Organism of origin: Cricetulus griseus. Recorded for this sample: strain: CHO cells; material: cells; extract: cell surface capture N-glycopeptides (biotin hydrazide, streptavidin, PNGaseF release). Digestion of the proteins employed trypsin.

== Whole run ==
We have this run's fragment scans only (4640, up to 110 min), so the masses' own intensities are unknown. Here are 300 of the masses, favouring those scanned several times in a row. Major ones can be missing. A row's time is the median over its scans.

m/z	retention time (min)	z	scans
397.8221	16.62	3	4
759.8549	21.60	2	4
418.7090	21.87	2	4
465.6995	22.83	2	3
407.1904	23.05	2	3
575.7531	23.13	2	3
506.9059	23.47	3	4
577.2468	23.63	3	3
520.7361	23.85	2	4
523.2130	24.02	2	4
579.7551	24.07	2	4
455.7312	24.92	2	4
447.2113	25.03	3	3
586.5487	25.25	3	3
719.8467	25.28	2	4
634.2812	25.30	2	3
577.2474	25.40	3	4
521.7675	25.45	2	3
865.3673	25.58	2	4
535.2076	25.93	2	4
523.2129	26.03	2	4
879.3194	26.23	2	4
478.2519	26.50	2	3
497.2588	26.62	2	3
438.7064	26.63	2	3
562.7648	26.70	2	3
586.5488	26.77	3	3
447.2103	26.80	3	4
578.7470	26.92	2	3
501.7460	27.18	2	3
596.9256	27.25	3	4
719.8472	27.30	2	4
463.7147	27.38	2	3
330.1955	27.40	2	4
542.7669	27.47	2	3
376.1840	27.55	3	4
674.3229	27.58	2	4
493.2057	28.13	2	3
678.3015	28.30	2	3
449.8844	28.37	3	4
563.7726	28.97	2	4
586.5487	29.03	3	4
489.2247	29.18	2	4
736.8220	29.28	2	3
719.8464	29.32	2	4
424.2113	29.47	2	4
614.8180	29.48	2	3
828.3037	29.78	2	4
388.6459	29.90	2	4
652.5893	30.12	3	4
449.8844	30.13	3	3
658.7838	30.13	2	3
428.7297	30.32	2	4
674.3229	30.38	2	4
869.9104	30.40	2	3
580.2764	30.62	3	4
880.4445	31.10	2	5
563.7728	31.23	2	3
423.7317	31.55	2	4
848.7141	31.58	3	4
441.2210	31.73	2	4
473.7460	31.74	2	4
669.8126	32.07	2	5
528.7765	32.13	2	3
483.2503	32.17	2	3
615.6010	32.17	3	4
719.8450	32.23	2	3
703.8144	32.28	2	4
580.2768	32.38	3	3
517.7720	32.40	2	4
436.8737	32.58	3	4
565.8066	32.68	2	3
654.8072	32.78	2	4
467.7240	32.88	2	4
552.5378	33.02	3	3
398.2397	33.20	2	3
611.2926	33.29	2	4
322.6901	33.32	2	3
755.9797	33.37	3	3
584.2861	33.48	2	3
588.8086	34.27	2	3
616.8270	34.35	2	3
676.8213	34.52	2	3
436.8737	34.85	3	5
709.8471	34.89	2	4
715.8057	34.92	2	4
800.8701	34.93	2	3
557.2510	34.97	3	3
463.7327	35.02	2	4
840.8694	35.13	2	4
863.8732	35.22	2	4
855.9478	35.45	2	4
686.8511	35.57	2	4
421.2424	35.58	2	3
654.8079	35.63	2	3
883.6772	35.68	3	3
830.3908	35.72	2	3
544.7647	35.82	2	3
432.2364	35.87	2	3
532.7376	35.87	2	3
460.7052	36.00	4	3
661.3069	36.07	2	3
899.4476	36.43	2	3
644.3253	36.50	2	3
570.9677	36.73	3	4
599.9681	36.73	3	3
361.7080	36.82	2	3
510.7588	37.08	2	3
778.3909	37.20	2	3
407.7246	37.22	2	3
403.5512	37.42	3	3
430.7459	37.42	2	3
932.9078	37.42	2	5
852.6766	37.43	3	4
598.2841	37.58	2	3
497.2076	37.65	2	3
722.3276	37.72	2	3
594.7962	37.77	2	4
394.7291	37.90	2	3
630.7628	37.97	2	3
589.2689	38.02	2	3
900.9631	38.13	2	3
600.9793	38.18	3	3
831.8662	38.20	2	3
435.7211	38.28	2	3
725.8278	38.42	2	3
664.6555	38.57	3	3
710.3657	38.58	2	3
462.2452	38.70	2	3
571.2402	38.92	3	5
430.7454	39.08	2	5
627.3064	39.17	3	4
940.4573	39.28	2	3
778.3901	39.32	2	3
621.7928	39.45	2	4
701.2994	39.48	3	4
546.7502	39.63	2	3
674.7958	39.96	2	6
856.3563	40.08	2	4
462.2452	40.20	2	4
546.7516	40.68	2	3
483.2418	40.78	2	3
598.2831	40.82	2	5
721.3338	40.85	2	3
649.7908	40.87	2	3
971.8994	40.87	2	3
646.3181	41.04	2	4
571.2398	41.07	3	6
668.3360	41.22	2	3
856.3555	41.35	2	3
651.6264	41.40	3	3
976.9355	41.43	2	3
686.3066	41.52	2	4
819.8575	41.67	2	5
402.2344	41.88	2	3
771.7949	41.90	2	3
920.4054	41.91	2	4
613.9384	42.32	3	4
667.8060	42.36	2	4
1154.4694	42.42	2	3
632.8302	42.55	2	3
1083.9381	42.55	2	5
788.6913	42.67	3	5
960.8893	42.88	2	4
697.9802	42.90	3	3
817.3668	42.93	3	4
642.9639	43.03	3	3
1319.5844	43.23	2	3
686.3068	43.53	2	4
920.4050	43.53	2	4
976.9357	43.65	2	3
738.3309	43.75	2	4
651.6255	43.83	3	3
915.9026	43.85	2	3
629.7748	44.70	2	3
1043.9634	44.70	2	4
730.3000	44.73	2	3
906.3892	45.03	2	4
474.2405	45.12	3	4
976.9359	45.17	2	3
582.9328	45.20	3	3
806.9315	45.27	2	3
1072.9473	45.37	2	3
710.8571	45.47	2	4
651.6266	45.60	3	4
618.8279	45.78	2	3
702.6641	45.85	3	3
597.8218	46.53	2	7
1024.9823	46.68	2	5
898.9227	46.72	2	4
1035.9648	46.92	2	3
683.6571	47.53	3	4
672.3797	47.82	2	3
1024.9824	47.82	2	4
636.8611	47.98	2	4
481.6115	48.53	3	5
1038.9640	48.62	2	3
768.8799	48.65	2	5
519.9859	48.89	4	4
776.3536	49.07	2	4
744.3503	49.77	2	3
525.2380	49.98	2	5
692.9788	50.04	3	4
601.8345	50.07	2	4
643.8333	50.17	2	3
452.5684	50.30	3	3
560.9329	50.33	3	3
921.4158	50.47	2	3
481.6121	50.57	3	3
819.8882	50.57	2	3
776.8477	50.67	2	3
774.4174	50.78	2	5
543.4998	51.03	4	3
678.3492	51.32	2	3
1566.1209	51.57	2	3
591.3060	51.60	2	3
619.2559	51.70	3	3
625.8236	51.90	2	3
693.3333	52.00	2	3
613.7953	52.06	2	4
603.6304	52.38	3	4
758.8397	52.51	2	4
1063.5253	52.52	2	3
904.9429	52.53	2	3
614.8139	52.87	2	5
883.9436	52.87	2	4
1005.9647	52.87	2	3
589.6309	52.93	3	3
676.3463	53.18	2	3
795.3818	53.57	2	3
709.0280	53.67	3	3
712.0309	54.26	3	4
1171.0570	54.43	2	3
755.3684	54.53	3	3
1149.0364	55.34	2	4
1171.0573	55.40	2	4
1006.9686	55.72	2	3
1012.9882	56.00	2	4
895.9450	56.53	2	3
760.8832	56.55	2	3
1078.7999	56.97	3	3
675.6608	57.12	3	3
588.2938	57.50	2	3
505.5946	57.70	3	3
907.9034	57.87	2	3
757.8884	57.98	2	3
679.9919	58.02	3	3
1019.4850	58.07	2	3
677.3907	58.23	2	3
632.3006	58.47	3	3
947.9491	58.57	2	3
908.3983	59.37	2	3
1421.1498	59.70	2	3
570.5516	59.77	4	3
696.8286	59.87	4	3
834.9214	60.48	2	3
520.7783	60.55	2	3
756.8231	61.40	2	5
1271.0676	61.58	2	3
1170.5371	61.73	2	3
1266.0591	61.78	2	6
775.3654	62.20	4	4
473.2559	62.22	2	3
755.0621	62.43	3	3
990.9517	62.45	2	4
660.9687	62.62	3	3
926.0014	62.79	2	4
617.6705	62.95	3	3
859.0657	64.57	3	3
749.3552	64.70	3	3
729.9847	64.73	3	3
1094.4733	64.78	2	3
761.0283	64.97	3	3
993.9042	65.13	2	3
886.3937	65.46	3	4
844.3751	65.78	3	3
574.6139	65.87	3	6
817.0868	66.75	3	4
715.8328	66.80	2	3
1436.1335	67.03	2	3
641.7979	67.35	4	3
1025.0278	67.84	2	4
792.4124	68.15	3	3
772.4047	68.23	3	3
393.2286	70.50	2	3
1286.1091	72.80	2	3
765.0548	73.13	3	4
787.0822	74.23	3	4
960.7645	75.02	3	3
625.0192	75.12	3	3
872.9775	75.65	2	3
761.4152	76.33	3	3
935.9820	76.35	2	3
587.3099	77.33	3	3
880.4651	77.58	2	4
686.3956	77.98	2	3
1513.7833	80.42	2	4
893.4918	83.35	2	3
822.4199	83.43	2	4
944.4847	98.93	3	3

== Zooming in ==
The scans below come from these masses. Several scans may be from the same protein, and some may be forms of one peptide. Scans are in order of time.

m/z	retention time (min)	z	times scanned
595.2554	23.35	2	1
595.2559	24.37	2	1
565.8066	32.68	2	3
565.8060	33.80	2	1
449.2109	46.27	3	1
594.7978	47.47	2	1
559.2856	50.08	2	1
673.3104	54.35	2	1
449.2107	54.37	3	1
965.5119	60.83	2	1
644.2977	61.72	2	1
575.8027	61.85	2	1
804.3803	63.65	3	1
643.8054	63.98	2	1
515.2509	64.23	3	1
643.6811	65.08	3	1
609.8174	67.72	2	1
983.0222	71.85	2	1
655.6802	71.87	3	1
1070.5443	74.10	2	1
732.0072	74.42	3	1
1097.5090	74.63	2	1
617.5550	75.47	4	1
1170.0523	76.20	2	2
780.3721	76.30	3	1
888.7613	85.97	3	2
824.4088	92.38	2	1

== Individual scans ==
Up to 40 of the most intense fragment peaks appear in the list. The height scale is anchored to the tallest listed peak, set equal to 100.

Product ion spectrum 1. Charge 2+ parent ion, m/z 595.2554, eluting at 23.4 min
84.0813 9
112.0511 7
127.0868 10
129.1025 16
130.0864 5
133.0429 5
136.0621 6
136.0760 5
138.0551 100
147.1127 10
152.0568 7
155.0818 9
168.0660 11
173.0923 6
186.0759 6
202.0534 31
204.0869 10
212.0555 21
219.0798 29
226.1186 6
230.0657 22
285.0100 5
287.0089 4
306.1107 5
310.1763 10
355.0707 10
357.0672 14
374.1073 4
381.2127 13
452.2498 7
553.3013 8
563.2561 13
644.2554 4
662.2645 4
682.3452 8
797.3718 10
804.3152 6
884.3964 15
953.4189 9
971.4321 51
Peak labels: 84.0813 -> immonium K-NH3 | 129.1025 -> y1-H2O | 130.0864 -> y1-NH3 | 136.0760 -> immonium Y | 147.1127 -> y1 | 155.0818 -> b2-CH4SO | 219.0798 -> b2 | 306.1107 -> b3 | 310.1763 -> y2 | 381.2127 -> y3 | 452.2498 -> y4 | 553.3013 -> y5 | 563.2561 -> prec-CH4SO++ | 682.3452 -> y6 | 797.3718 -> y7 | 884.3964 -> y8 | 953.4189 -> y9-H2O | 971.4321 -> y9
Candidate sequences: {"AM[+15.9949]SSN[+0.9840]ETAAYK": "confident"}

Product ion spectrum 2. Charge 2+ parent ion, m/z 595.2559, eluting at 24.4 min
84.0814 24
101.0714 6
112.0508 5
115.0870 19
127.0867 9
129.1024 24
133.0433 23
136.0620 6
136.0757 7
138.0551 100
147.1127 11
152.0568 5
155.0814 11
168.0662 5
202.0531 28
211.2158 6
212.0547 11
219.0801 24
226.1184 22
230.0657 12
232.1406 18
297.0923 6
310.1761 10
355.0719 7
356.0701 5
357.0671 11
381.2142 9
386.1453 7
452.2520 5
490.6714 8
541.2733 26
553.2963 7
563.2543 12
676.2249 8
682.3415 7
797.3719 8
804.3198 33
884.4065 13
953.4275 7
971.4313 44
The same precursor as scan 1. Recurring here: that scan's y2, y3, y4, y5, y6, y7, y8 and y9.
Peak labels: 84.0814 -> immonium K-NH3 | 129.1024 -> y1-H2O | 136.0757 -> immonium Y | 147.1127 -> y1 | 155.0814 -> b2-CH4SO | 219.0801 -> b2 | 310.1761 -> y2 | 381.2142 -> y3 | 452.2520 -> y4 | 553.2963 -> y5 | 563.2543 -> prec-CH4SO++ | 682.3415 -> y6 | 797.3719 -> y7 | 884.4065 -> y8 | 953.4275 -> y9-H2O | 971.4313 -> y9
Candidate sequences: {"AM[+15.9949]SSN[+0.9840]ETAAYK": "confident"}

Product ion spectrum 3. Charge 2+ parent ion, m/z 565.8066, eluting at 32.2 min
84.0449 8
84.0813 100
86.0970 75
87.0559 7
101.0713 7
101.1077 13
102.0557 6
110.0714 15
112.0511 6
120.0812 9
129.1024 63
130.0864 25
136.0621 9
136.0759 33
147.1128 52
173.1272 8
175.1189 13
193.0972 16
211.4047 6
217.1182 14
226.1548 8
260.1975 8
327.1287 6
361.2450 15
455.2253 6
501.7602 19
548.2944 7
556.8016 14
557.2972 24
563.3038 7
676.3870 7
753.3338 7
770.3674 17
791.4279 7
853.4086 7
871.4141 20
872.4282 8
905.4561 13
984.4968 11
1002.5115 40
Peak labels: 84.0813 -> immonium K-NH3 | 86.0970 -> immonium L/I | 87.0559 -> immonium N | 101.1077 -> a1 | 129.1024 -> y1-H2O | 130.0864 -> y1-NH3 | 147.1128 -> y1 | 226.1548 -> b2 | 260.1975 -> y2 | 327.1287 -> internal PNN[+0.9840] | 361.2450 -> y3 | 455.2253 -> b4 | 501.7602 -> y9++ | 556.8016 -> prec-H2O++ | 557.2972 -> prec-NH3++ | 563.3038 -> y5 | 676.3870 -> y6 | 770.3674 -> b7 | 853.4086 -> b8-H2O | 871.4141 -> b8 | 905.4561 -> y8 | 984.4968 -> b9 | 1002.5115 -> y9
Candidate sequences: {"KPNN[+0.9840]LSDTIK": "fairly confident", "KPN[+0.9840]NLSDTIK": "doubtful"}
The site of the modification is ambiguous.

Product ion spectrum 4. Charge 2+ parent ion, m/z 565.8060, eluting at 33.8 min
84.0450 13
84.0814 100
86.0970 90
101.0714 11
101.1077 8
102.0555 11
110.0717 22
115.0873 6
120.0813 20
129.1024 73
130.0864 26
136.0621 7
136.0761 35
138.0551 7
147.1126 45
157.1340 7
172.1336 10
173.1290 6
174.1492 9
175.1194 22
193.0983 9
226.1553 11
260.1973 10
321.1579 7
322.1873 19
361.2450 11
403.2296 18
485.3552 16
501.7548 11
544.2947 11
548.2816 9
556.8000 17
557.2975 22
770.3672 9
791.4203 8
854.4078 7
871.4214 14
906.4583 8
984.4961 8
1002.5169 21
Same precursor as scan 3, but 2 min later. Shared peaks include that scan's b7, b8, b9, y1, y2, y3, y9 and y9++.
Peak labels: 84.0814 -> immonium K-NH3 | 86.0970 -> immonium L/I | 101.1077 -> a1 | 129.1024 -> y1-H2O | 130.0864 -> y1-NH3 | 147.1126 -> y1 | 226.1553 -> b2 | 260.1973 -> y2 | 322.1873 -> b3-H2O | 361.2450 -> y3 | 501.7548 -> y9++ | 556.8000 -> prec-H2O++ | 557.2975 -> prec-NH3++ | 770.3672 -> b7 | 791.4203 -> y7 | 871.4214 -> b8 | 984.4961 -> b9 | 1002.5169 -> y9
Candidate sequences: {"KPNN[+0.9840]LSDTIK": "leaning", "KPN[+0.9840]NLSDTIK": "doubtful"}
The site of the modification is ambiguous.

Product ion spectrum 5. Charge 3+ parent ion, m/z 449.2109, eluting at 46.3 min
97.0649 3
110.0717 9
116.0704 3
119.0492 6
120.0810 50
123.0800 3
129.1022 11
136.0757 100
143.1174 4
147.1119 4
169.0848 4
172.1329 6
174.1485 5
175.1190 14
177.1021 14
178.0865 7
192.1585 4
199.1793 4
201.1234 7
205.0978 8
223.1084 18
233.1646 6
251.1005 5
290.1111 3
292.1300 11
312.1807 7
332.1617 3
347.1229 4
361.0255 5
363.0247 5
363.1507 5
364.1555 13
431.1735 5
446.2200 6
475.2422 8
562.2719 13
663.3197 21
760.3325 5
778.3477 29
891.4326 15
Peak labels: 110.0717 -> immonium H | 120.0810 -> immonium F | 136.0757 -> immonium Y | 175.1190 -> y1 | 177.1021 -> internal GF-CO | 205.0978 -> internal GF | 223.1084 -> a2 | 251.1005 -> b2 | 290.1111 -> b3-H2O | 292.1300 -> internal SGF | 312.1807 -> y2 | 332.1617 -> y5++ | 446.2200 -> y7++ | 475.2422 -> y3 | 562.2719 -> y4 | 663.3197 -> y5 | 760.3325 -> y6-H2O | 778.3477 -> y6 | 891.4326 -> y7
Candidate sequences: {"YSGFLN[+0.9840]TSYHR": "confident"}

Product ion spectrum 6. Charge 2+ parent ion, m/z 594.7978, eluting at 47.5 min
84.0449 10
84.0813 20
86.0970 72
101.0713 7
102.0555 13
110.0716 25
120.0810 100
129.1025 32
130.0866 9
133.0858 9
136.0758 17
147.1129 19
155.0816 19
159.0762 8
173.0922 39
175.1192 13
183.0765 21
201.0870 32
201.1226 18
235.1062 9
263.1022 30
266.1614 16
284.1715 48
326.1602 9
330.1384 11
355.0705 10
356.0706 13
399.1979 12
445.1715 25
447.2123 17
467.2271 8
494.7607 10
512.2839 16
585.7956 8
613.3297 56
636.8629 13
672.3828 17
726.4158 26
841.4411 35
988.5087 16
Peak labels: 84.0449 -> immonium E-H2O | 84.0813 -> immonium K-NH3 | 86.0970 -> immonium L/I | 102.0555 -> a1 | 110.0716 -> immonium H | 120.0810 -> immonium F | 129.1025 -> y1-H2O | 130.0866 -> y1-NH3 | 147.1129 -> y1 | 173.0922 -> a2 | 183.0765 -> b2-H2O | 201.0870 -> b2 | 235.1062 -> internal FN[+0.9840]-CO | 263.1022 -> internal FN[+0.9840] | 266.1614 -> y2-H2O | 284.1715 -> y2 | 399.1979 -> y3 | 445.1715 -> b4-H2O | 467.2271 -> internal TLDH | 494.7607 -> y8++ | 512.2839 -> y4 | 585.7956 -> prec-H2O++ | 613.3297 -> y5 | 726.4158 -> y6 | 841.4411 -> y7 | 988.5087 -> y8
Candidate sequences: {"EAFN[+0.9840]ITLDHK": "confident"}

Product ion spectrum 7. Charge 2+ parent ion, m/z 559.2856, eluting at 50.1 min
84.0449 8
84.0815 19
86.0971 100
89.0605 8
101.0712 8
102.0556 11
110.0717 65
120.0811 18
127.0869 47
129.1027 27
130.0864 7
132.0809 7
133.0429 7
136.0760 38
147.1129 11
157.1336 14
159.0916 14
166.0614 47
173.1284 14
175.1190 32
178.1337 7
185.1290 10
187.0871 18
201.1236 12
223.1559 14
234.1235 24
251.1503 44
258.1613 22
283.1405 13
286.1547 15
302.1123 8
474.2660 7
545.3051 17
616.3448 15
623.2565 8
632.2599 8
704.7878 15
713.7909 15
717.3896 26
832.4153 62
Peak labels: 86.0971 -> immonium L/I | 159.0916 -> immonium W | 175.1190 -> y1 | 258.1613 -> a2 | 286.1547 -> b2 | 474.2660 -> y4 | 545.3051 -> y5 | 616.3448 -> y6 | 717.3896 -> y7 | 832.4153 -> y8
Candidate sequences: {"VWDTAAALN[+0.9840]R": "fairly confident"}

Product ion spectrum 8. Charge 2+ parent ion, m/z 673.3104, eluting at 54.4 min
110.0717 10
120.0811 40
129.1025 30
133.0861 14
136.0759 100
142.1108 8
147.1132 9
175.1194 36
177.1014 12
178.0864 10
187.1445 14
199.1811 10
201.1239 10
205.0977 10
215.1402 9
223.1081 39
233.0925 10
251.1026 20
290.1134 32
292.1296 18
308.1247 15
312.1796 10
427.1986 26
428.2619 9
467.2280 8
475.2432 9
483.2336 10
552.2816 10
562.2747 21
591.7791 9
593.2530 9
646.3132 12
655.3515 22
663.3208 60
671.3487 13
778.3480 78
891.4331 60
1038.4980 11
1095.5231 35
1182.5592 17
Same neutral mass as scan 5, at another charge, but 8 min later. Recurring here: that scan's b2, y1, y2, y3, y4, y5, y6 and y7.
Peak labels: 110.0717 -> immonium H | 120.0811 -> immonium F | 136.0759 -> immonium Y | 175.1194 -> y1 | 177.1014 -> internal GF-CO | 205.0977 -> internal GF | 223.1081 -> a2 | 233.0925 -> b2-H2O | 251.1026 -> b2 | 290.1134 -> b3-H2O | 292.1296 -> internal SGF | 308.1247 -> b3 | 312.1796 -> y2 | 475.2432 -> y3 | 562.2747 -> y4 | 591.7791 -> y10++ | 663.3208 -> y5 | 778.3480 -> y6 | 891.4331 -> y7 | 1038.4980 -> y8 | 1095.5231 -> y9 | 1182.5592 -> y10
Candidate sequences: {"YSGFLN[+0.9840]TSYHR": "confident"}

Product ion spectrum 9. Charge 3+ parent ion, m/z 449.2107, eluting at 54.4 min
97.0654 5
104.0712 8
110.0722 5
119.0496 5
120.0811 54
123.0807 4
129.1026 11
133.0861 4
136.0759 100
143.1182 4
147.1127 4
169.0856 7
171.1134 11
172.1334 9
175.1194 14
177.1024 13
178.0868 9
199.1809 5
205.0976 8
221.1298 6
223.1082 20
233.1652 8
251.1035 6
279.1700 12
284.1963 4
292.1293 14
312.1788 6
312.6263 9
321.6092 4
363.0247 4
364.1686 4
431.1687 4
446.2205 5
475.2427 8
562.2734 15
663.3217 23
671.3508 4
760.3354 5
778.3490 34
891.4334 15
The same precursor as scan 5, but 8 min later. Shared peaks include scan 5's y1, y2, y3, y4, y5, y6, y7 and y7++.
Peak labels: 110.0722 -> immonium H | 120.0811 -> immonium F | 136.0759 -> immonium Y | 175.1194 -> y1 | 177.1024 -> internal GF-CO | 205.0976 -> internal GF | 223.1082 -> a2 | 251.1035 -> b2 | 292.1293 -> internal SGF | 312.1788 -> y2 | 446.2205 -> y7++ | 475.2427 -> y3 | 562.2734 -> y4 | 663.3217 -> y5 | 760.3354 -> y6-H2O | 778.3490 -> y6 | 891.4334 -> y7
Candidate sequences: {"YSGFLN[+0.9840]TSYHR": "confident"}

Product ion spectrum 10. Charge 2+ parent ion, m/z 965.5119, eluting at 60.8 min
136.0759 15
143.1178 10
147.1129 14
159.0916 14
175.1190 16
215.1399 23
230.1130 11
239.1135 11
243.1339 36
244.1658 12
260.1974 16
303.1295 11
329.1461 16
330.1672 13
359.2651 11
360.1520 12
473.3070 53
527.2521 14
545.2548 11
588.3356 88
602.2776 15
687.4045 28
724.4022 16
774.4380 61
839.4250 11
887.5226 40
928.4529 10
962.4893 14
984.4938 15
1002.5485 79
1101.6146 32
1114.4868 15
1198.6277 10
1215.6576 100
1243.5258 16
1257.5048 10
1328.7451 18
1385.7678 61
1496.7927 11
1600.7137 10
Peak labels: 147.1129 -> y1 | 215.1399 -> a2 | 243.1339 -> b2 | 260.1974 -> y2 | 303.1295 -> internal SSQ | 329.1461 -> internal NVN[+0.9840] | 330.1672 -> b3 | 359.2651 -> y3 | 360.1520 -> internal SSQG | 473.3070 -> y4 | 527.2521 -> b5-H2O | 545.2548 -> b5 | 588.3356 -> y5 | 602.2776 -> b6 | 687.4045 -> y6 | 774.4380 -> y7 | 887.5226 -> y8 | 1002.5485 -> y9 | 1101.6146 -> y10 | 1198.6277 -> y11-NH3 | 1215.6576 -> y11 | 1328.7451 -> y12 | 1385.7678 -> y13 | 1496.7927 -> y14-NH3
Candidate sequences: {"LESSQGINVN[+0.9840]LSVN[+0.9840]NVLK": "fairly confident", "LESSQGINVN[+0.9840]LSVNN[+0.9840]VLK": "doubtful"}
The site of the modification is ambiguous.

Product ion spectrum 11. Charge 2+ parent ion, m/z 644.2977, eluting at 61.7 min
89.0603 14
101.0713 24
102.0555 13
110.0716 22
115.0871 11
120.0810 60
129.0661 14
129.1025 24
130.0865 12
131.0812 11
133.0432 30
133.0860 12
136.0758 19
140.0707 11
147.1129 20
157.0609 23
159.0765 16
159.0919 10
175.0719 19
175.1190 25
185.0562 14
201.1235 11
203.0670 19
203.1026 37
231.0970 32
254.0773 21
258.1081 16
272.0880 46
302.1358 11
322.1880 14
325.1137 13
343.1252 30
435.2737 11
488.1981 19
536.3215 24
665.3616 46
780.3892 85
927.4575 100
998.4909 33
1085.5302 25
Peak labels: 102.0555 -> immonium E | 120.0810 -> immonium F | 131.0812 -> internal SA-CO | 159.0765 -> internal SA | 175.0719 -> a2 | 175.1190 -> y1 | 185.0562 -> b2-H2O | 203.0670 -> b2 | 203.1026 -> internal ET-CO | 231.0970 -> internal ET | 272.0880 -> b3-H2O | 322.1880 -> y2 | 343.1252 -> b4-H2O | 435.2737 -> y3 | 536.3215 -> y4 | 665.3616 -> y5 | 780.3892 -> y6 | 927.4575 -> y7 | 998.4909 -> y8 | 1085.5302 -> y9
Candidate sequences: {"N[+0.9840]SSAFN[+0.9840]ETLFR": "confident"}

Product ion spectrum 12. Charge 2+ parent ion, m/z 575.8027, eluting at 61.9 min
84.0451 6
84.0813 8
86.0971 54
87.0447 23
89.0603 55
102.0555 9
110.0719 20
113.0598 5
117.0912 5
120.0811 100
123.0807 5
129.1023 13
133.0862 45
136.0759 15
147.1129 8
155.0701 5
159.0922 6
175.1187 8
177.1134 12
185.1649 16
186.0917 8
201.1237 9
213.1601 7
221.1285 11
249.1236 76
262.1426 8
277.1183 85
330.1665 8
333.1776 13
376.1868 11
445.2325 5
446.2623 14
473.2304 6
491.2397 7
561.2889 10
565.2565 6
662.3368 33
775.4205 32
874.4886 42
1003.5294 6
Peak labels: 84.0451 -> immonium E-H2O | 84.0813 -> immonium K-NH3 | 86.0971 -> immonium L/I | 102.0555 -> immonium E | 120.0811 -> immonium F | 129.1023 -> y1-H2O | 147.1129 -> y1 | 185.1649 -> internal VL-CO | 213.1601 -> internal VL | 249.1236 -> a2 | 262.1426 -> y2 | 277.1183 -> b2 | 330.1665 -> internal LTD | 333.1776 -> y3 | 376.1868 -> b3 | 446.2623 -> y4 | 561.2889 -> y5 | 662.3368 -> y6 | 775.4205 -> y7 | 874.4886 -> y8 | 1003.5294 -> y9
Candidate sequences: {"FEVLTDLAN[+0.9840]K": "confident"}

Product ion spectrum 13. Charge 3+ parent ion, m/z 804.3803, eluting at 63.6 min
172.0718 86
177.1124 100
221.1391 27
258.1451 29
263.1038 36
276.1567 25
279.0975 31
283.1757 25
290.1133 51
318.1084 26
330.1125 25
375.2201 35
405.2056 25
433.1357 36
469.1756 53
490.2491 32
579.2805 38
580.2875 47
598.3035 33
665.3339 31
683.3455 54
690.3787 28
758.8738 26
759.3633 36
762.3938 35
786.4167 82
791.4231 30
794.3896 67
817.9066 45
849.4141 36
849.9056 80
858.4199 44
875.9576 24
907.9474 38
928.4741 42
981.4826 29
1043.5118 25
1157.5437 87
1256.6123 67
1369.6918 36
Peak labels: 172.0718 -> b2 | 258.1451 -> y2-H2O | 263.1038 -> internal DF | 276.1567 -> y2 | 279.0975 -> internal YD | 318.1084 -> b3-NH3 | 375.2201 -> y3 | 433.1357 -> b4-NH3 | 490.2491 -> y4 | 579.2805 -> y10++ | 690.3787 -> y6 | 758.8738 -> y13++ | 762.3938 -> y14-CH4SO++ | 791.4231 -> y7 | 794.3896 -> y14++ | 849.4141 -> y15-H2O++ | 849.9056 -> y15-NH3++ | 858.4199 -> y15++ | 875.9576 -> y16-CH4SO++ | 907.9474 -> y16++ | 928.4741 -> y8 | 981.4826 -> y17++ | 1043.5118 -> y9 | 1157.5437 -> y10 | 1256.6123 -> y11 | 1369.6918 -> y12
Candidate sequences: {"GNYDFVQAM[+15.9949]IVNN[+0.9840]HTSLDVEK": "fairly confident", "GNYDFVQAM[+15.9949]IVN[+0.9840]NHTSLDVEK": "doubtful"}
The site of the modification is ambiguous.

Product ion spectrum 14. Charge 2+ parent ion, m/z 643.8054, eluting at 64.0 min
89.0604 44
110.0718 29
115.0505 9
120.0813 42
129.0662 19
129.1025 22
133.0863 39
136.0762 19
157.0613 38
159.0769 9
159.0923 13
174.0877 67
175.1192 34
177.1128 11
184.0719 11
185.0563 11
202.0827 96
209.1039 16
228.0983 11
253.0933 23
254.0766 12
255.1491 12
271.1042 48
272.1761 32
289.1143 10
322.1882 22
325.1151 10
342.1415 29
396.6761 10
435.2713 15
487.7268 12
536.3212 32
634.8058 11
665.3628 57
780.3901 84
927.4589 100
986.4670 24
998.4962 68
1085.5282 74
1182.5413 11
Compared with scan 11, the neutral mass is about 0.98 Da lighter. Shared peaks include scan 11's y2, y3, y4, y5, y6, y7, y8 and y9. Shifted by that mass: scan 11's b2 to 202.0827.
Peak labels: 120.0813 -> immonium F | 159.0769 -> internal SA | 174.0877 -> a2 | 175.1192 -> y1 | 184.0719 -> b2-H2O | 185.0563 -> b2-NH3 | 202.0827 -> b2 | 271.1042 -> b3-H2O | 289.1143 -> b3 | 322.1882 -> y2 | 342.1415 -> b4-H2O | 435.2713 -> y3 | 536.3212 -> y4 | 634.8058 -> prec-H2O++ | 665.3628 -> y5 | 780.3901 -> y6 | 927.4589 -> y7 | 998.4962 -> y8 | 1085.5282 -> y9
Candidate sequences: {"NSSAFN[+0.9840]ETLFR": "confident"}

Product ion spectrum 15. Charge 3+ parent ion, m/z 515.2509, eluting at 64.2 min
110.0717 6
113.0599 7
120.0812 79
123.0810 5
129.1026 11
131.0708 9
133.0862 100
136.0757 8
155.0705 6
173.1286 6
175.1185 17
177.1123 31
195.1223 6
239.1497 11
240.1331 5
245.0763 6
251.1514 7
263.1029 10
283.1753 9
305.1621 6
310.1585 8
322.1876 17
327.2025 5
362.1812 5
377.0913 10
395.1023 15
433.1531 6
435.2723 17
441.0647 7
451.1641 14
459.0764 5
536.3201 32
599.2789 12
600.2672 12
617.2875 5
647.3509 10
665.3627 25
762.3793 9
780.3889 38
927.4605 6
Compared with scan 11, the neutral mass is about 256.15 Da heavier. Recurring here: scan 11's y1, y2, y3, y4, y5, y6 and y7.
Peak labels: 120.0812 -> b2-H2O++ | 175.1185 -> y1 | 239.1497 -> b2-H2O | 240.1331 -> b2-NH3 | 245.0763 -> internal N[+0.9840]E | 263.1029 -> internal FN[+0.9840] | 305.1621 -> y2-NH3 | 322.1876 -> y2 | 435.2723 -> y3 | 536.3201 -> y4 | 599.2789 -> b6-H2O | 600.2672 -> b6-NH3 | 617.2875 -> b6 | 647.3509 -> y5-H2O | 665.3627 -> y5 | 762.3793 -> y6-H2O | 780.3889 -> y6 | 927.4605 -> y7
Candidate sequences: {"QKN[+0.9840]SSAFN[+0.9840]ETLFR": "fairly confident"}

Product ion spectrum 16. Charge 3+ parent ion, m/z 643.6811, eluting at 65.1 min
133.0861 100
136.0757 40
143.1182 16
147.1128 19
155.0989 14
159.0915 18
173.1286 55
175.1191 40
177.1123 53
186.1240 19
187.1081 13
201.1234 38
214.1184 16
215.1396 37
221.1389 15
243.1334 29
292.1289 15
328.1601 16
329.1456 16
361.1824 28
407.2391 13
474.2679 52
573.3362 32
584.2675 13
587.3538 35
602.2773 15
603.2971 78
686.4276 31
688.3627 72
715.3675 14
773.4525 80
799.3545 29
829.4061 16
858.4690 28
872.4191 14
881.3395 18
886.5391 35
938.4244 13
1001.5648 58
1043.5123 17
Relative to scan 10, this peptide measures about 0.99 Da lighter. Shared peaks include that scan's b2, b6 and y1. Shifted by that mass: scan 10's y5 to 587.3538, y6 to 686.4276, y7 to 773.4525, y8 to 886.5391, y9 to 1001.5648.
Peak labels: 147.1128 -> y1 | 215.1396 -> a2 | 243.1334 -> b2 | 328.1601 -> internal VNN | 329.1456 -> internal NVN[+0.9840] | 584.2675 -> b6-H2O | 587.3538 -> y5 | 602.2773 -> b6 | 686.4276 -> y6 | 715.3675 -> b7 | 773.4525 -> y7 | 829.4061 -> b8 | 886.5391 -> y8 | 1001.5648 -> y9 | 1043.5123 -> b10
Candidate sequences: {"LESSQGINVN[+0.9840]LSVNNVLK": "confident"}

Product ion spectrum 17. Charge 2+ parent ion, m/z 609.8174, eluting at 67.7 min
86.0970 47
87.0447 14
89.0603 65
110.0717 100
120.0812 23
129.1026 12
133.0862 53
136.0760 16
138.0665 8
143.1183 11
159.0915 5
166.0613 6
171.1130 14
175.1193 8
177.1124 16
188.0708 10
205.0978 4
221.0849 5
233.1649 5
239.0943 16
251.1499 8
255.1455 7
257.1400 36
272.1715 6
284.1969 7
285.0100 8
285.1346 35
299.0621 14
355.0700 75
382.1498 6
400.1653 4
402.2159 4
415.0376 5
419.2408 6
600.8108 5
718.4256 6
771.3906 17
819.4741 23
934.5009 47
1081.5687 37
Peak labels: 86.0970 -> immonium L/I | 110.0717 -> immonium H | 120.0812 -> immonium F | 175.1193 -> y1 | 255.1455 -> y2-NH3 | 257.1400 -> a2 | 272.1715 -> y2 | 285.1346 -> b2 | 382.1498 -> b3-H2O | 400.1653 -> b3 | 402.2159 -> y3-NH3 | 419.2408 -> y3 | 600.8108 -> prec-H2O++ | 718.4256 -> y6 | 819.4741 -> y7 | 934.5009 -> y8 | 1081.5687 -> y9
Candidate sequences: {"HFN[+0.9840]TSLVFPR": "confident"}

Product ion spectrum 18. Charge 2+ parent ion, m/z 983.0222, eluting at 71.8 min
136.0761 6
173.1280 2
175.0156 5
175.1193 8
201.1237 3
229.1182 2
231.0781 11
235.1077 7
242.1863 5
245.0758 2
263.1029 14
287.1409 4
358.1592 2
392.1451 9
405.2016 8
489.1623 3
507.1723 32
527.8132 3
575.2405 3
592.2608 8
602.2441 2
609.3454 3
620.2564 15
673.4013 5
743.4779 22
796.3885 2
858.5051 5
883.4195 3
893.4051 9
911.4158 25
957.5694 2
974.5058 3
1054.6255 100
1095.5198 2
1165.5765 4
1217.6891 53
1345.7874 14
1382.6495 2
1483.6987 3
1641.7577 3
Peak labels: 136.0761 -> immonium Y | 173.1280 -> internal SL-CO | 175.1193 -> y1 | 201.1237 -> internal SL | 229.1182 -> internal DL | 235.1077 -> a2 | 242.1863 -> internal LK | 245.0758 -> internal ED | 263.1029 -> b2 | 358.1592 -> internal EDL | 392.1451 -> b3 | 489.1623 -> b4-H2O | 507.1723 -> b4 | 527.8132 -> y10++ | 592.2608 -> a5 | 602.2441 -> b5-H2O | 609.3454 -> y11++ | 620.2564 -> b5 | 673.4013 -> y12++ | 743.4779 -> y7 | 858.5051 -> y8 | 883.4195 -> a7 | 893.4051 -> b7-H2O | 911.4158 -> b7 | 957.5694 -> y9 | 974.5058 -> prec-NH3++ | 1054.6255 -> y10 | 1217.6891 -> y11 | 1345.7874 -> y12
Candidate sequences: {"DFEDLKYPVN[+0.9840]GSLVIVR": "confident"}

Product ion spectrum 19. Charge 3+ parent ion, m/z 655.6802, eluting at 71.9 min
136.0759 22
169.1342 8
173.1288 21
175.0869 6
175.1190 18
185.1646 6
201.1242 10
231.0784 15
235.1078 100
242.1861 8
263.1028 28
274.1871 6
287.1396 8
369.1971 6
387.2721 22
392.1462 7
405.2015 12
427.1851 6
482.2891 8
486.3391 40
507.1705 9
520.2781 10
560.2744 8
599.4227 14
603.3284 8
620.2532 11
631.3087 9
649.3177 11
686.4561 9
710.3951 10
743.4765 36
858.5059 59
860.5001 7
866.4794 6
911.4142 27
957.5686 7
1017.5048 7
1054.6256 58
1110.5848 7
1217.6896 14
Same neutral mass as scan 18, at another charge and at about the same time. Shared peaks include scan 18's b5, b7, y1, y7, y8, y9, y10 and y11.
Peak labels: 136.0759 -> immonium Y | 173.1288 -> internal SL-CO | 175.1190 -> y1 | 201.1242 -> internal SL | 235.1078 -> a2 | 242.1861 -> internal LK | 263.1028 -> b2 | 274.1871 -> y2 | 387.2721 -> y3 | 392.1462 -> b3 | 486.3391 -> y4 | 507.1705 -> b4 | 520.2781 -> internal DLKY | 599.4227 -> y5 | 620.2532 -> b5 | 686.4561 -> y6 | 743.4765 -> y7 | 858.5059 -> y8 | 911.4142 -> b7 | 957.5686 -> y9 | 1054.6256 -> y10 | 1217.6896 -> y11
Candidate sequences: {"DFEDLKYPVN[+0.9840]GSLVIVR": "confident"}

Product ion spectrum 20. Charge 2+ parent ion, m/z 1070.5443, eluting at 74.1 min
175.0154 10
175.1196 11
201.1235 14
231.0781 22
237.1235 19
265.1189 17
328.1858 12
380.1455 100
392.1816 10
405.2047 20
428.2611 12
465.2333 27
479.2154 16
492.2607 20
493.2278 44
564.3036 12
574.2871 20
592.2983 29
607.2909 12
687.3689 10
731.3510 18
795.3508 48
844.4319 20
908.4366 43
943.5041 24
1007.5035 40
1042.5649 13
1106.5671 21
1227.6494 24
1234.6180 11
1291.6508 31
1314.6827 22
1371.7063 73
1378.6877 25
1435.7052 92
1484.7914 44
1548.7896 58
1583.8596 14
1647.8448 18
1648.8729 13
Peak labels: 175.1196 -> y1 | 237.1235 -> a2 | 265.1189 -> b2 | 328.1858 -> internal N[+0.9840]IV | 380.1455 -> b3 | 392.1816 -> internal YN[+0.9840]I | 428.2611 -> y4-CH4SO | 465.2333 -> a4 | 492.2607 -> y4 | 493.2278 -> b4 | 564.3036 -> a5 | 574.2871 -> b5-H2O | 592.2983 -> b5 | 607.2909 -> y5 | 687.3689 -> b6-H2O | 731.3510 -> y7-CH4SO | 795.3508 -> y7 | 844.4319 -> y8-CH4SO | 908.4366 -> y8 | 943.5041 -> y9-CH4SO | 1007.5035 -> y9 | 1106.5671 -> y10 | 1227.6494 -> y12-CH4SO | 1291.6508 -> y12 | 1314.6827 -> y13-CH4SO | 1371.7063 -> y14-CH4SO | 1378.6877 -> y13 | 1435.7052 -> y14 | 1484.7914 -> y15-CH4SO | 1548.7896 -> y15 | 1583.8596 -> y16-CH4SO | 1647.8448 -> y16
Candidate sequences: {"TYN[+0.9840]IVLGSGQVVLGMDM[+15.9949]GLR": "confident"}

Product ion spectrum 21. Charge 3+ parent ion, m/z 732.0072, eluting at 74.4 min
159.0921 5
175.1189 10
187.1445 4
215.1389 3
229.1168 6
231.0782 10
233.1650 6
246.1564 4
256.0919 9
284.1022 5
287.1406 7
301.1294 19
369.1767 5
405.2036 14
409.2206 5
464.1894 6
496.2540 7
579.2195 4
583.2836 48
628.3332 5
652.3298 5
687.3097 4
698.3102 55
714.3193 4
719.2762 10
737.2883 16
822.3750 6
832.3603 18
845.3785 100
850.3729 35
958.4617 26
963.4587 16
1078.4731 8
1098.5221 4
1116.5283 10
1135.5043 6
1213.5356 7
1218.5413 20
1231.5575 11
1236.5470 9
Peak labels: 175.1189 -> y1 | 187.1445 -> internal TL-CO | 215.1389 -> internal TL | 229.1168 -> internal LD | 246.1564 -> y2 | 301.1294 -> b2 | 409.2206 -> y3 | 464.1894 -> b3 | 496.2540 -> y4 | 579.2195 -> b4 | 583.2836 -> y5 | 698.3102 -> y6 | 719.2762 -> b6-H2O | 737.2883 -> b6 | 822.3750 -> a7 | 832.3603 -> b7-H2O | 845.3785 -> y7 | 850.3729 -> b7 | 958.4617 -> y8 | 963.4587 -> b8 | 1098.5221 -> y10-H2O | 1116.5283 -> y10 | 1135.5043 -> b10 | 1218.5413 -> b11-H2O | 1231.5575 -> y11 | 1236.5470 -> b11
Candidate sequences: {"YHYN[+0.9840]GTLLDGTLFDSSYAR": "confident"}

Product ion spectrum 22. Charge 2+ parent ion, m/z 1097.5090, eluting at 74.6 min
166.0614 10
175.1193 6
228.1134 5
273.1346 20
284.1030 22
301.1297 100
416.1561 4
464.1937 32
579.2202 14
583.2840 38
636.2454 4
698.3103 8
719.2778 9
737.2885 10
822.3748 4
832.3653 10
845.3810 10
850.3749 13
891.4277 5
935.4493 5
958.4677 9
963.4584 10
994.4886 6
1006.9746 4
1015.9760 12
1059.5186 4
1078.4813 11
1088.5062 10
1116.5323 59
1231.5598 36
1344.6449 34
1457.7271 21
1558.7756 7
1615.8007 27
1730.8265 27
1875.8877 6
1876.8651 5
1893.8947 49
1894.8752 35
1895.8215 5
The same neutral mass as scan 21, at another charge and at about the same time. Shared peaks include scan 21's b8, y1, y5, y6, y7, y8, y10 and y11.
Peak labels: 175.1193 -> y1 | 273.1346 -> a2 | 301.1297 -> b2 | 416.1561 -> internal HYN[+0.9840] | 464.1937 -> b3 | 579.2202 -> b4 | 583.2840 -> y5 | 636.2454 -> b5 | 698.3103 -> y6 | 719.2778 -> b6-H2O | 737.2885 -> b6 | 822.3748 -> a7 | 832.3653 -> b7-H2O | 845.3810 -> y7 | 850.3749 -> b7 | 958.4677 -> y8 | 963.4584 -> b8 | 1006.9746 -> y18-H2O++ | 1015.9760 -> y18++ | 1059.5186 -> y9 | 1078.4813 -> b9 | 1088.5062 -> prec-H2O++ | 1116.5323 -> y10 | 1231.5598 -> y11 | 1344.6449 -> y12 | 1457.7271 -> y13 | 1558.7756 -> y14 | 1615.8007 -> y15 | 1730.8265 -> y16 | 1875.8877 -> y17-H2O | 1876.8651 -> y17-NH3 | 1893.8947 -> y17
Candidate sequences: {"YHYN[+0.9840]GTLLDGTLFDSSYAR": "confident"}

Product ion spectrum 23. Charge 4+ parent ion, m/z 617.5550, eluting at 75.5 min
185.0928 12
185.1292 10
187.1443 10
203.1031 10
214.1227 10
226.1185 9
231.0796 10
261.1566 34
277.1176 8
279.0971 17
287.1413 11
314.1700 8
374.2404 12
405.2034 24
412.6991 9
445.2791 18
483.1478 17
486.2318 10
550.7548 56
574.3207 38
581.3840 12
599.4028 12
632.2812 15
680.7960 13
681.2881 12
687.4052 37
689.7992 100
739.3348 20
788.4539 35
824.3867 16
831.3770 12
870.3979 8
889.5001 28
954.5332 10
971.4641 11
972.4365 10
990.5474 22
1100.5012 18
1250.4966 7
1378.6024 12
Peak labels: 185.0928 -> internal TT-H2O | 185.1292 -> internal AI | 203.1031 -> internal TT | 261.1566 -> y2 | 277.1176 -> internal FE | 279.0971 -> internal YN[+0.9840] | 314.1700 -> internal LEA | 374.2404 -> y3 | 412.6991 -> b8++ | 445.2791 -> y4 | 486.2318 -> b9++ | 550.7548 -> b10++ | 574.3207 -> y5 | 632.2812 -> b11++ | 680.7960 -> b12-H2O++ | 681.2881 -> b12-NH3++ | 687.4052 -> y6 | 689.7992 -> b12++ | 739.3348 -> b13++ | 788.4539 -> y7 | 824.3867 -> b8 | 831.3770 -> b15-H2O++ | 889.5001 -> y8 | 971.4641 -> b9 | 990.5474 -> y9 | 1100.5012 -> b10 | 1378.6024 -> b12
Candidate sequences: {"KTGVHDADFEYN[+0.9840]VTTTLEAINK": "confident"}

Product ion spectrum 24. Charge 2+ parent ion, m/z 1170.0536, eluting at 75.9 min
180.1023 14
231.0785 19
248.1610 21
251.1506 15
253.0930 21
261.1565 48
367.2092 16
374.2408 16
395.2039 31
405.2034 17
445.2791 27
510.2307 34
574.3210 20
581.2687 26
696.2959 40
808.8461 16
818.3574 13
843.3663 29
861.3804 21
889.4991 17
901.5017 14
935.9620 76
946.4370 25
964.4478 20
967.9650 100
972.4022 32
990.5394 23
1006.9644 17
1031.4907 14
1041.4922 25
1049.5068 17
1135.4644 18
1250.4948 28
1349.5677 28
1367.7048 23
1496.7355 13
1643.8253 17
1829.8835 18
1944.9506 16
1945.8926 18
Compared with scan 23, this peptide measures about 128.10 Da lighter. Shared peaks include that scan's y2, y3, y4, y5, y8 and y9. Shifted by that mass: that scan's b8 to 696.2959 (b7 here), b9 to 843.3663 (b8 here), b10 to 972.4022 (b9 here), b12 to 1250.4948 (b11 here).
Peak labels: 253.0930 -> internal HD | 261.1565 -> y2 | 367.2092 -> a4 | 374.2408 -> y3 | 395.2039 -> b4 | 445.2791 -> y4 | 510.2307 -> b5 | 574.3210 -> y5 | 581.2687 -> b6 | 696.2959 -> b7 | 843.3663 -> b8 | 889.4991 -> y8 | 964.4478 -> y17-NH3++ | 972.4022 -> b9 | 990.5394 -> y9 | 1041.4922 -> y18++ | 1135.4644 -> b10 | 1250.4948 -> b11 | 1349.5677 -> b12 | 1367.7048 -> y12 | 1496.7355 -> y13 | 1643.8253 -> y14 | 1829.8835 -> y16
Candidate sequences: {"TGVHDADFEYN[+0.9840]VTTTLEAINK": "confident"}

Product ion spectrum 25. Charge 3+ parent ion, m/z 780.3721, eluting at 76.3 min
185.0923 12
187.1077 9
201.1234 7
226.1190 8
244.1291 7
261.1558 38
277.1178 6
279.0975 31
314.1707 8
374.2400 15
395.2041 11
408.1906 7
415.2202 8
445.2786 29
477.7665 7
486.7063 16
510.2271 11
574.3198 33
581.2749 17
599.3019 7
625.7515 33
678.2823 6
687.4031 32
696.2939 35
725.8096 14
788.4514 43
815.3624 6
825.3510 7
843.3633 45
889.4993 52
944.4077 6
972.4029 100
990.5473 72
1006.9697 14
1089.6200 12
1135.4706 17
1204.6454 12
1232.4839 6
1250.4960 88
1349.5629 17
Same neutral mass as scan 24, in a different charge state and at about the same time. Shared peaks include that scan's b11, b12, y2, y3, y4, y5, y8 and y9.
Peak labels: 201.1234 -> internal VT | 244.1291 -> y2-NH3 | 261.1558 -> y2 | 277.1178 -> internal FE | 279.0975 -> internal YN[+0.9840] | 314.1707 -> internal LEA | 374.2400 -> y3 | 395.2041 -> b4 | 415.2202 -> internal TLEA | 445.2786 -> y4 | 486.7063 -> b9++ | 510.2271 -> b5 | 574.3198 -> y5 | 625.7515 -> b11++ | 678.2823 -> b7-H2O | 687.4031 -> y6 | 696.2939 -> b7 | 725.8096 -> b13++ | 788.4514 -> y7 | 825.3510 -> b8-H2O | 843.3633 -> b8 | 889.4993 -> y8 | 944.4077 -> a9 | 972.4029 -> b9 | 990.5473 -> y9 | 1089.6200 -> y10 | 1135.4706 -> b10 | 1204.6454 -> y11 | 1232.4839 -> b11-H2O | 1250.4960 -> b11 | 1349.5629 -> b12
Candidate sequences: {"TGVHDADFEYN[+0.9840]VTTTLEAINK": "confident"}

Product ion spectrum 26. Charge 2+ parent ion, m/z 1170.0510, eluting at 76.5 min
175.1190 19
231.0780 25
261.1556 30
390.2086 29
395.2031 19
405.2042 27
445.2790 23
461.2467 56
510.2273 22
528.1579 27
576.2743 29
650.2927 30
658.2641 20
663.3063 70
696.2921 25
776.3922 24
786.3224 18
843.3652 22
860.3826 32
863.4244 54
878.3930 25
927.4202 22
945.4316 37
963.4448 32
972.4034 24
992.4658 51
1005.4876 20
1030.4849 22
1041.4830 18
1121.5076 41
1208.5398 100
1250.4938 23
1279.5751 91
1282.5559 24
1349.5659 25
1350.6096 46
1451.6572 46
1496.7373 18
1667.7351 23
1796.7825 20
Same precursor as scan 24. Shared peaks include that scan's b8, b9, b11, b12, y2, y4, y13 and y18++.
Peak labels: 261.1556 -> y2 | 395.2031 -> b4 | 445.2790 -> y4 | 510.2273 -> b5 | 696.2921 -> b7 | 843.3652 -> b8 | 972.4034 -> b9 | 1041.4830 -> y18++ | 1250.4938 -> b11 | 1349.5659 -> b12 | 1496.7373 -> y13
Candidate sequences: {"TGVHDADFEYN[+0.9840]VTTTLEAINK": "confident"}

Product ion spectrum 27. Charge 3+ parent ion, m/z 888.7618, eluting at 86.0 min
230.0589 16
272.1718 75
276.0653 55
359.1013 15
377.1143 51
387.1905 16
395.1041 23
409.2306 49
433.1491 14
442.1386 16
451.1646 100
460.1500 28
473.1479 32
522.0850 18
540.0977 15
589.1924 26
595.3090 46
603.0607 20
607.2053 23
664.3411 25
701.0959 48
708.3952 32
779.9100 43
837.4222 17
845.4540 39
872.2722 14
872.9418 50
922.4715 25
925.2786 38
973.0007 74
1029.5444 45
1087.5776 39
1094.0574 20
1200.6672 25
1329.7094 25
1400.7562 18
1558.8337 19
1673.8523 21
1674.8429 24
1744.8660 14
Peak labels: 272.1718 -> y2 | 276.0653 -> b2 | 359.1013 -> b3-H2O | 377.1143 -> b3 | 387.1905 -> internal TVAN[+0.9840] | 409.2306 -> y3 | 460.1500 -> b4-H2O | 589.1924 -> b5-H2O | 595.3090 -> y4 | 607.2053 -> b5 | 708.3952 -> y5 | 779.9100 -> y13++ | 837.4222 -> y14++ | 845.4540 -> y6 | 872.9418 -> y15++ | 922.4715 -> y16++ | 973.0007 -> y17++ | 1029.5444 -> y18++ | 1087.5776 -> y8 | 1094.0574 -> y19++ | 1200.6672 -> y9 | 1329.7094 -> y10 | 1400.7562 -> y11 | 1558.8337 -> y13 | 1673.8523 -> y14 | 1674.8429 -> y14 M+1 | 1744.8660 -> y15
Candidate sequences: {"C[+58.0055]NTTEITVAN[+0.9840]GTAELLEHIWHPR": "fairly confident"}

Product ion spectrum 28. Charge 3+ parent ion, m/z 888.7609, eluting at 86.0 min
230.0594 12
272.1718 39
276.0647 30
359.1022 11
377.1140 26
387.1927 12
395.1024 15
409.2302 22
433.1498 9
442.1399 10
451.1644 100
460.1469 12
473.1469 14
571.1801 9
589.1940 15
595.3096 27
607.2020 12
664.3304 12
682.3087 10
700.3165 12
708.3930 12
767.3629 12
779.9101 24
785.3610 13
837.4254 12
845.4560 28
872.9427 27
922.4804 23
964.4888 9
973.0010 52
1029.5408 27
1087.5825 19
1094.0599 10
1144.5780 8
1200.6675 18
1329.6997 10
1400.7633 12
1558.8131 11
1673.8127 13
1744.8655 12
The same precursor as scan 27 and at about the same time. The peaks in common include that scan's y13++, y14++, y15, y15++, y16++, y17++, y18++ and y19++.
Peak labels: 272.1718 -> y2 | 276.0647 -> b2 | 359.1022 -> b3-H2O | 377.1140 -> b3 | 409.2302 -> y3 | 460.1469 -> b4-H2O | 589.1940 -> b5-H2O | 595.3096 -> y4 | 607.2020 -> b5 | 708.3930 -> y5 | 779.9101 -> y13++ | 837.4254 -> y14++ | 845.4560 -> y6 | 872.9427 -> y15++ | 922.4804 -> y16++ | 964.4888 -> y17-NH3++ | 973.0010 -> y17++ | 1029.5408 -> y18++ | 1087.5825 -> y8 | 1094.0599 -> y19++ | 1144.5780 -> y20++ | 1200.6675 -> y9 | 1329.6997 -> y10 | 1558.8131 -> y13 | 1744.8655 -> y15
Candidate sequences: {"C[+58.0055]NTTEITVAN[+0.9840]GTAELLEHIWHPR": "fairly confident"}

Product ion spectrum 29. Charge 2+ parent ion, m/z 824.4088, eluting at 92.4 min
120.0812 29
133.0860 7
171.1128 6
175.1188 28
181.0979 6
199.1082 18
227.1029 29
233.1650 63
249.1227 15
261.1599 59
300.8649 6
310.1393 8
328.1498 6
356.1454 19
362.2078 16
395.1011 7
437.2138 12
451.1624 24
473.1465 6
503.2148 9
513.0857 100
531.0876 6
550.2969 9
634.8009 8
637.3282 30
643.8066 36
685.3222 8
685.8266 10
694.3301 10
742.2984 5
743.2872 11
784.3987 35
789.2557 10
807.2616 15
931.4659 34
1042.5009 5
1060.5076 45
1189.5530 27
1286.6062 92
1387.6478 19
Peak labels: 120.0812 -> immonium F | 171.1128 -> internal TP-CO | 175.1188 -> y1 | 181.0979 -> internal TP-H2O | 199.1082 -> internal TP | 227.1029 -> internal PE | 233.1650 -> a2 | 249.1227 -> internal FT | 261.1599 -> b2 | 310.1393 -> internal TPE-H2O | 328.1498 -> internal TPE | 356.1454 -> internal PEE | 362.2078 -> b3 | 437.2138 -> y3 | 503.2148 -> internal PEEF | 550.2969 -> y4 | 634.8009 -> y10-H2O++ | 637.3282 -> y5 | 643.8066 -> y10++ | 685.3222 -> y11-H2O++ | 685.8266 -> y11-H2O++ M+1 | 694.3301 -> y11++ | 784.3987 -> y6 | 931.4659 -> y7 | 1042.5009 -> y8-H2O | 1060.5076 -> y8 | 1189.5530 -> y9 | 1286.6062 -> y10 | 1387.6478 -> y11
Candidate sequences: {"LFTPEEFFSIFN[+0.9840]R": "confident"}

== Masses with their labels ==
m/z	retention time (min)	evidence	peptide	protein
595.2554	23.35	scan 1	AM[+15.9949]SSN[+0.9840]ETAAYK	Dolichyl-diphosphooligosaccharide--protein glycosyltransferase subunit STT3B (A0A8C2QNK8)
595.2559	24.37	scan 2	AM[+15.9949]SSN[+0.9840]ETAAYK	Dolichyl-diphosphooligosaccharide--protein glycosyltransferase subunit STT3B (A0A8C2QNK8)
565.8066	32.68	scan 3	KPNN[+0.9840]LSDTIK (site uncertain)	CMP-N-acetylneuraminate-beta-galactosamide-alpha-2,3-sialyltransferase 1 (A0A9J7GNI7)
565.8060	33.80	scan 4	KPNN[+0.9840]LSDTIK (site uncertain)	CMP-N-acetylneuraminate-beta-galactosamide-alpha-2,3-sialyltransferase 1 (A0A9J7GNI7)
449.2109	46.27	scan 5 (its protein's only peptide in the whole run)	YSGFLN[+0.9840]TSYHR	Acp2 (rests on one peptide)
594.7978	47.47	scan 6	EAFN[+0.9840]ITLDHK	Plod2
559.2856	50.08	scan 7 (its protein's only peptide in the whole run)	VWDTAAALN[+0.9840]R	Ttyh3 (rests on one peptide)
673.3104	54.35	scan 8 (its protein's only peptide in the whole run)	YSGFLN[+0.9840]TSYHR	Acp2 (rests on one peptide)
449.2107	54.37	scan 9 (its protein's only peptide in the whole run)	YSGFLN[+0.9840]TSYHR	Acp2 (rests on one peptide)
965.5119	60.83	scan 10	LESSQGINVN[+0.9840]LSVN[+0.9840]NVLK (site uncertain)	TFRC
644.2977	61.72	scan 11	N[+0.9840]SSAFN[+0.9840]ETLFR	TFRC
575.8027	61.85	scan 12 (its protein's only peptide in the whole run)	FEVLTDLAN[+0.9840]K	Ppm1l (rests on one peptide)
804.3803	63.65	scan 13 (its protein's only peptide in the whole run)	GNYDFVQAM[+15.9949]IVNN[+0.9840]HTSLDVEK (site uncertain)	Nceh1 (rests on one peptide)
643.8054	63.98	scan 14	NSSAFN[+0.9840]ETLFR	TFRC
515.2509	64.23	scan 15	QKN[+0.9840]SSAFN[+0.9840]ETLFR	TFRC
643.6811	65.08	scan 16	LESSQGINVN[+0.9840]LSVNNVLK	TFRC
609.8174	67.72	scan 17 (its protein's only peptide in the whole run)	HFN[+0.9840]TSLVFPR	Txndc11 (rests on one peptide)
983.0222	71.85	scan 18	DFEDLKYPVN[+0.9840]GSLVIVR	TFRC
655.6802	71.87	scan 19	DFEDLKYPVN[+0.9840]GSLVIVR	TFRC
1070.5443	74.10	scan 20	TYN[+0.9840]IVLGSGQVVLGMDM[+15.9949]GLR	Fkbp9
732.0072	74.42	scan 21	YHYN[+0.9840]GTLLDGTLFDSSYAR	Fkbp9
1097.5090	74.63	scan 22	YHYN[+0.9840]GTLLDGTLFDSSYAR	Fkbp9
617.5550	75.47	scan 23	KTGVHDADFEYN[+0.9840]VTTTLEAINK	CMP-N-acetylneuraminate-beta-galactosamide-alpha-2,3-sialyltransferase 1 (A0A9J7GNI7)
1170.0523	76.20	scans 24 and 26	TGVHDADFEYN[+0.9840]VTTTLEAINK	CMP-N-acetylneuraminate-beta-galactosamide-alpha-2,3-sialyltransferase 1 (A0A9J7GNI7)
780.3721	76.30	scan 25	TGVHDADFEYN[+0.9840]VTTTLEAINK	CMP-N-acetylneuraminate-beta-galactosamide-alpha-2,3-sialyltransferase 1 (A0A9J7GNI7)
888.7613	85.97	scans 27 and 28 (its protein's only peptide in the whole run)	C[+58.0055]NTTEITVAN[+0.9840]GTAELLEHIWHPR	Slc23a2 (rests on one peptide)
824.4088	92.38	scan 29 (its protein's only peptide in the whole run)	LFTPEEFFSIFN[+0.9840]R	Kit ligand (A0A061II34) (rests on one peptide)

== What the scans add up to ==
- Scans 3, 4, 23, 24, 25 and 26: 3 peptides of CMP-N-acetylneuraminate-beta-galactosamide-alpha-2,3-sialyltransferase 1 (LOC113830645, A0A9J7GNI7). These scans cover residues 109-118 and 312-333 of its 340 residues.
- Scans 10, 11, 14, 15, 16, 18 and 19: 4 peptides of Transferrin receptor protein 1 (TFRC, Q07891). These scans cover residues 239-255, 362-379 and 717-729 of its 757 residues.
- Scans 20, 21 and 22: 2 peptides of peptidylprolyl isomerase (Fkbp9, G3HMQ0). These scans cover residues 283-301 and 415-434 of its 570 residues.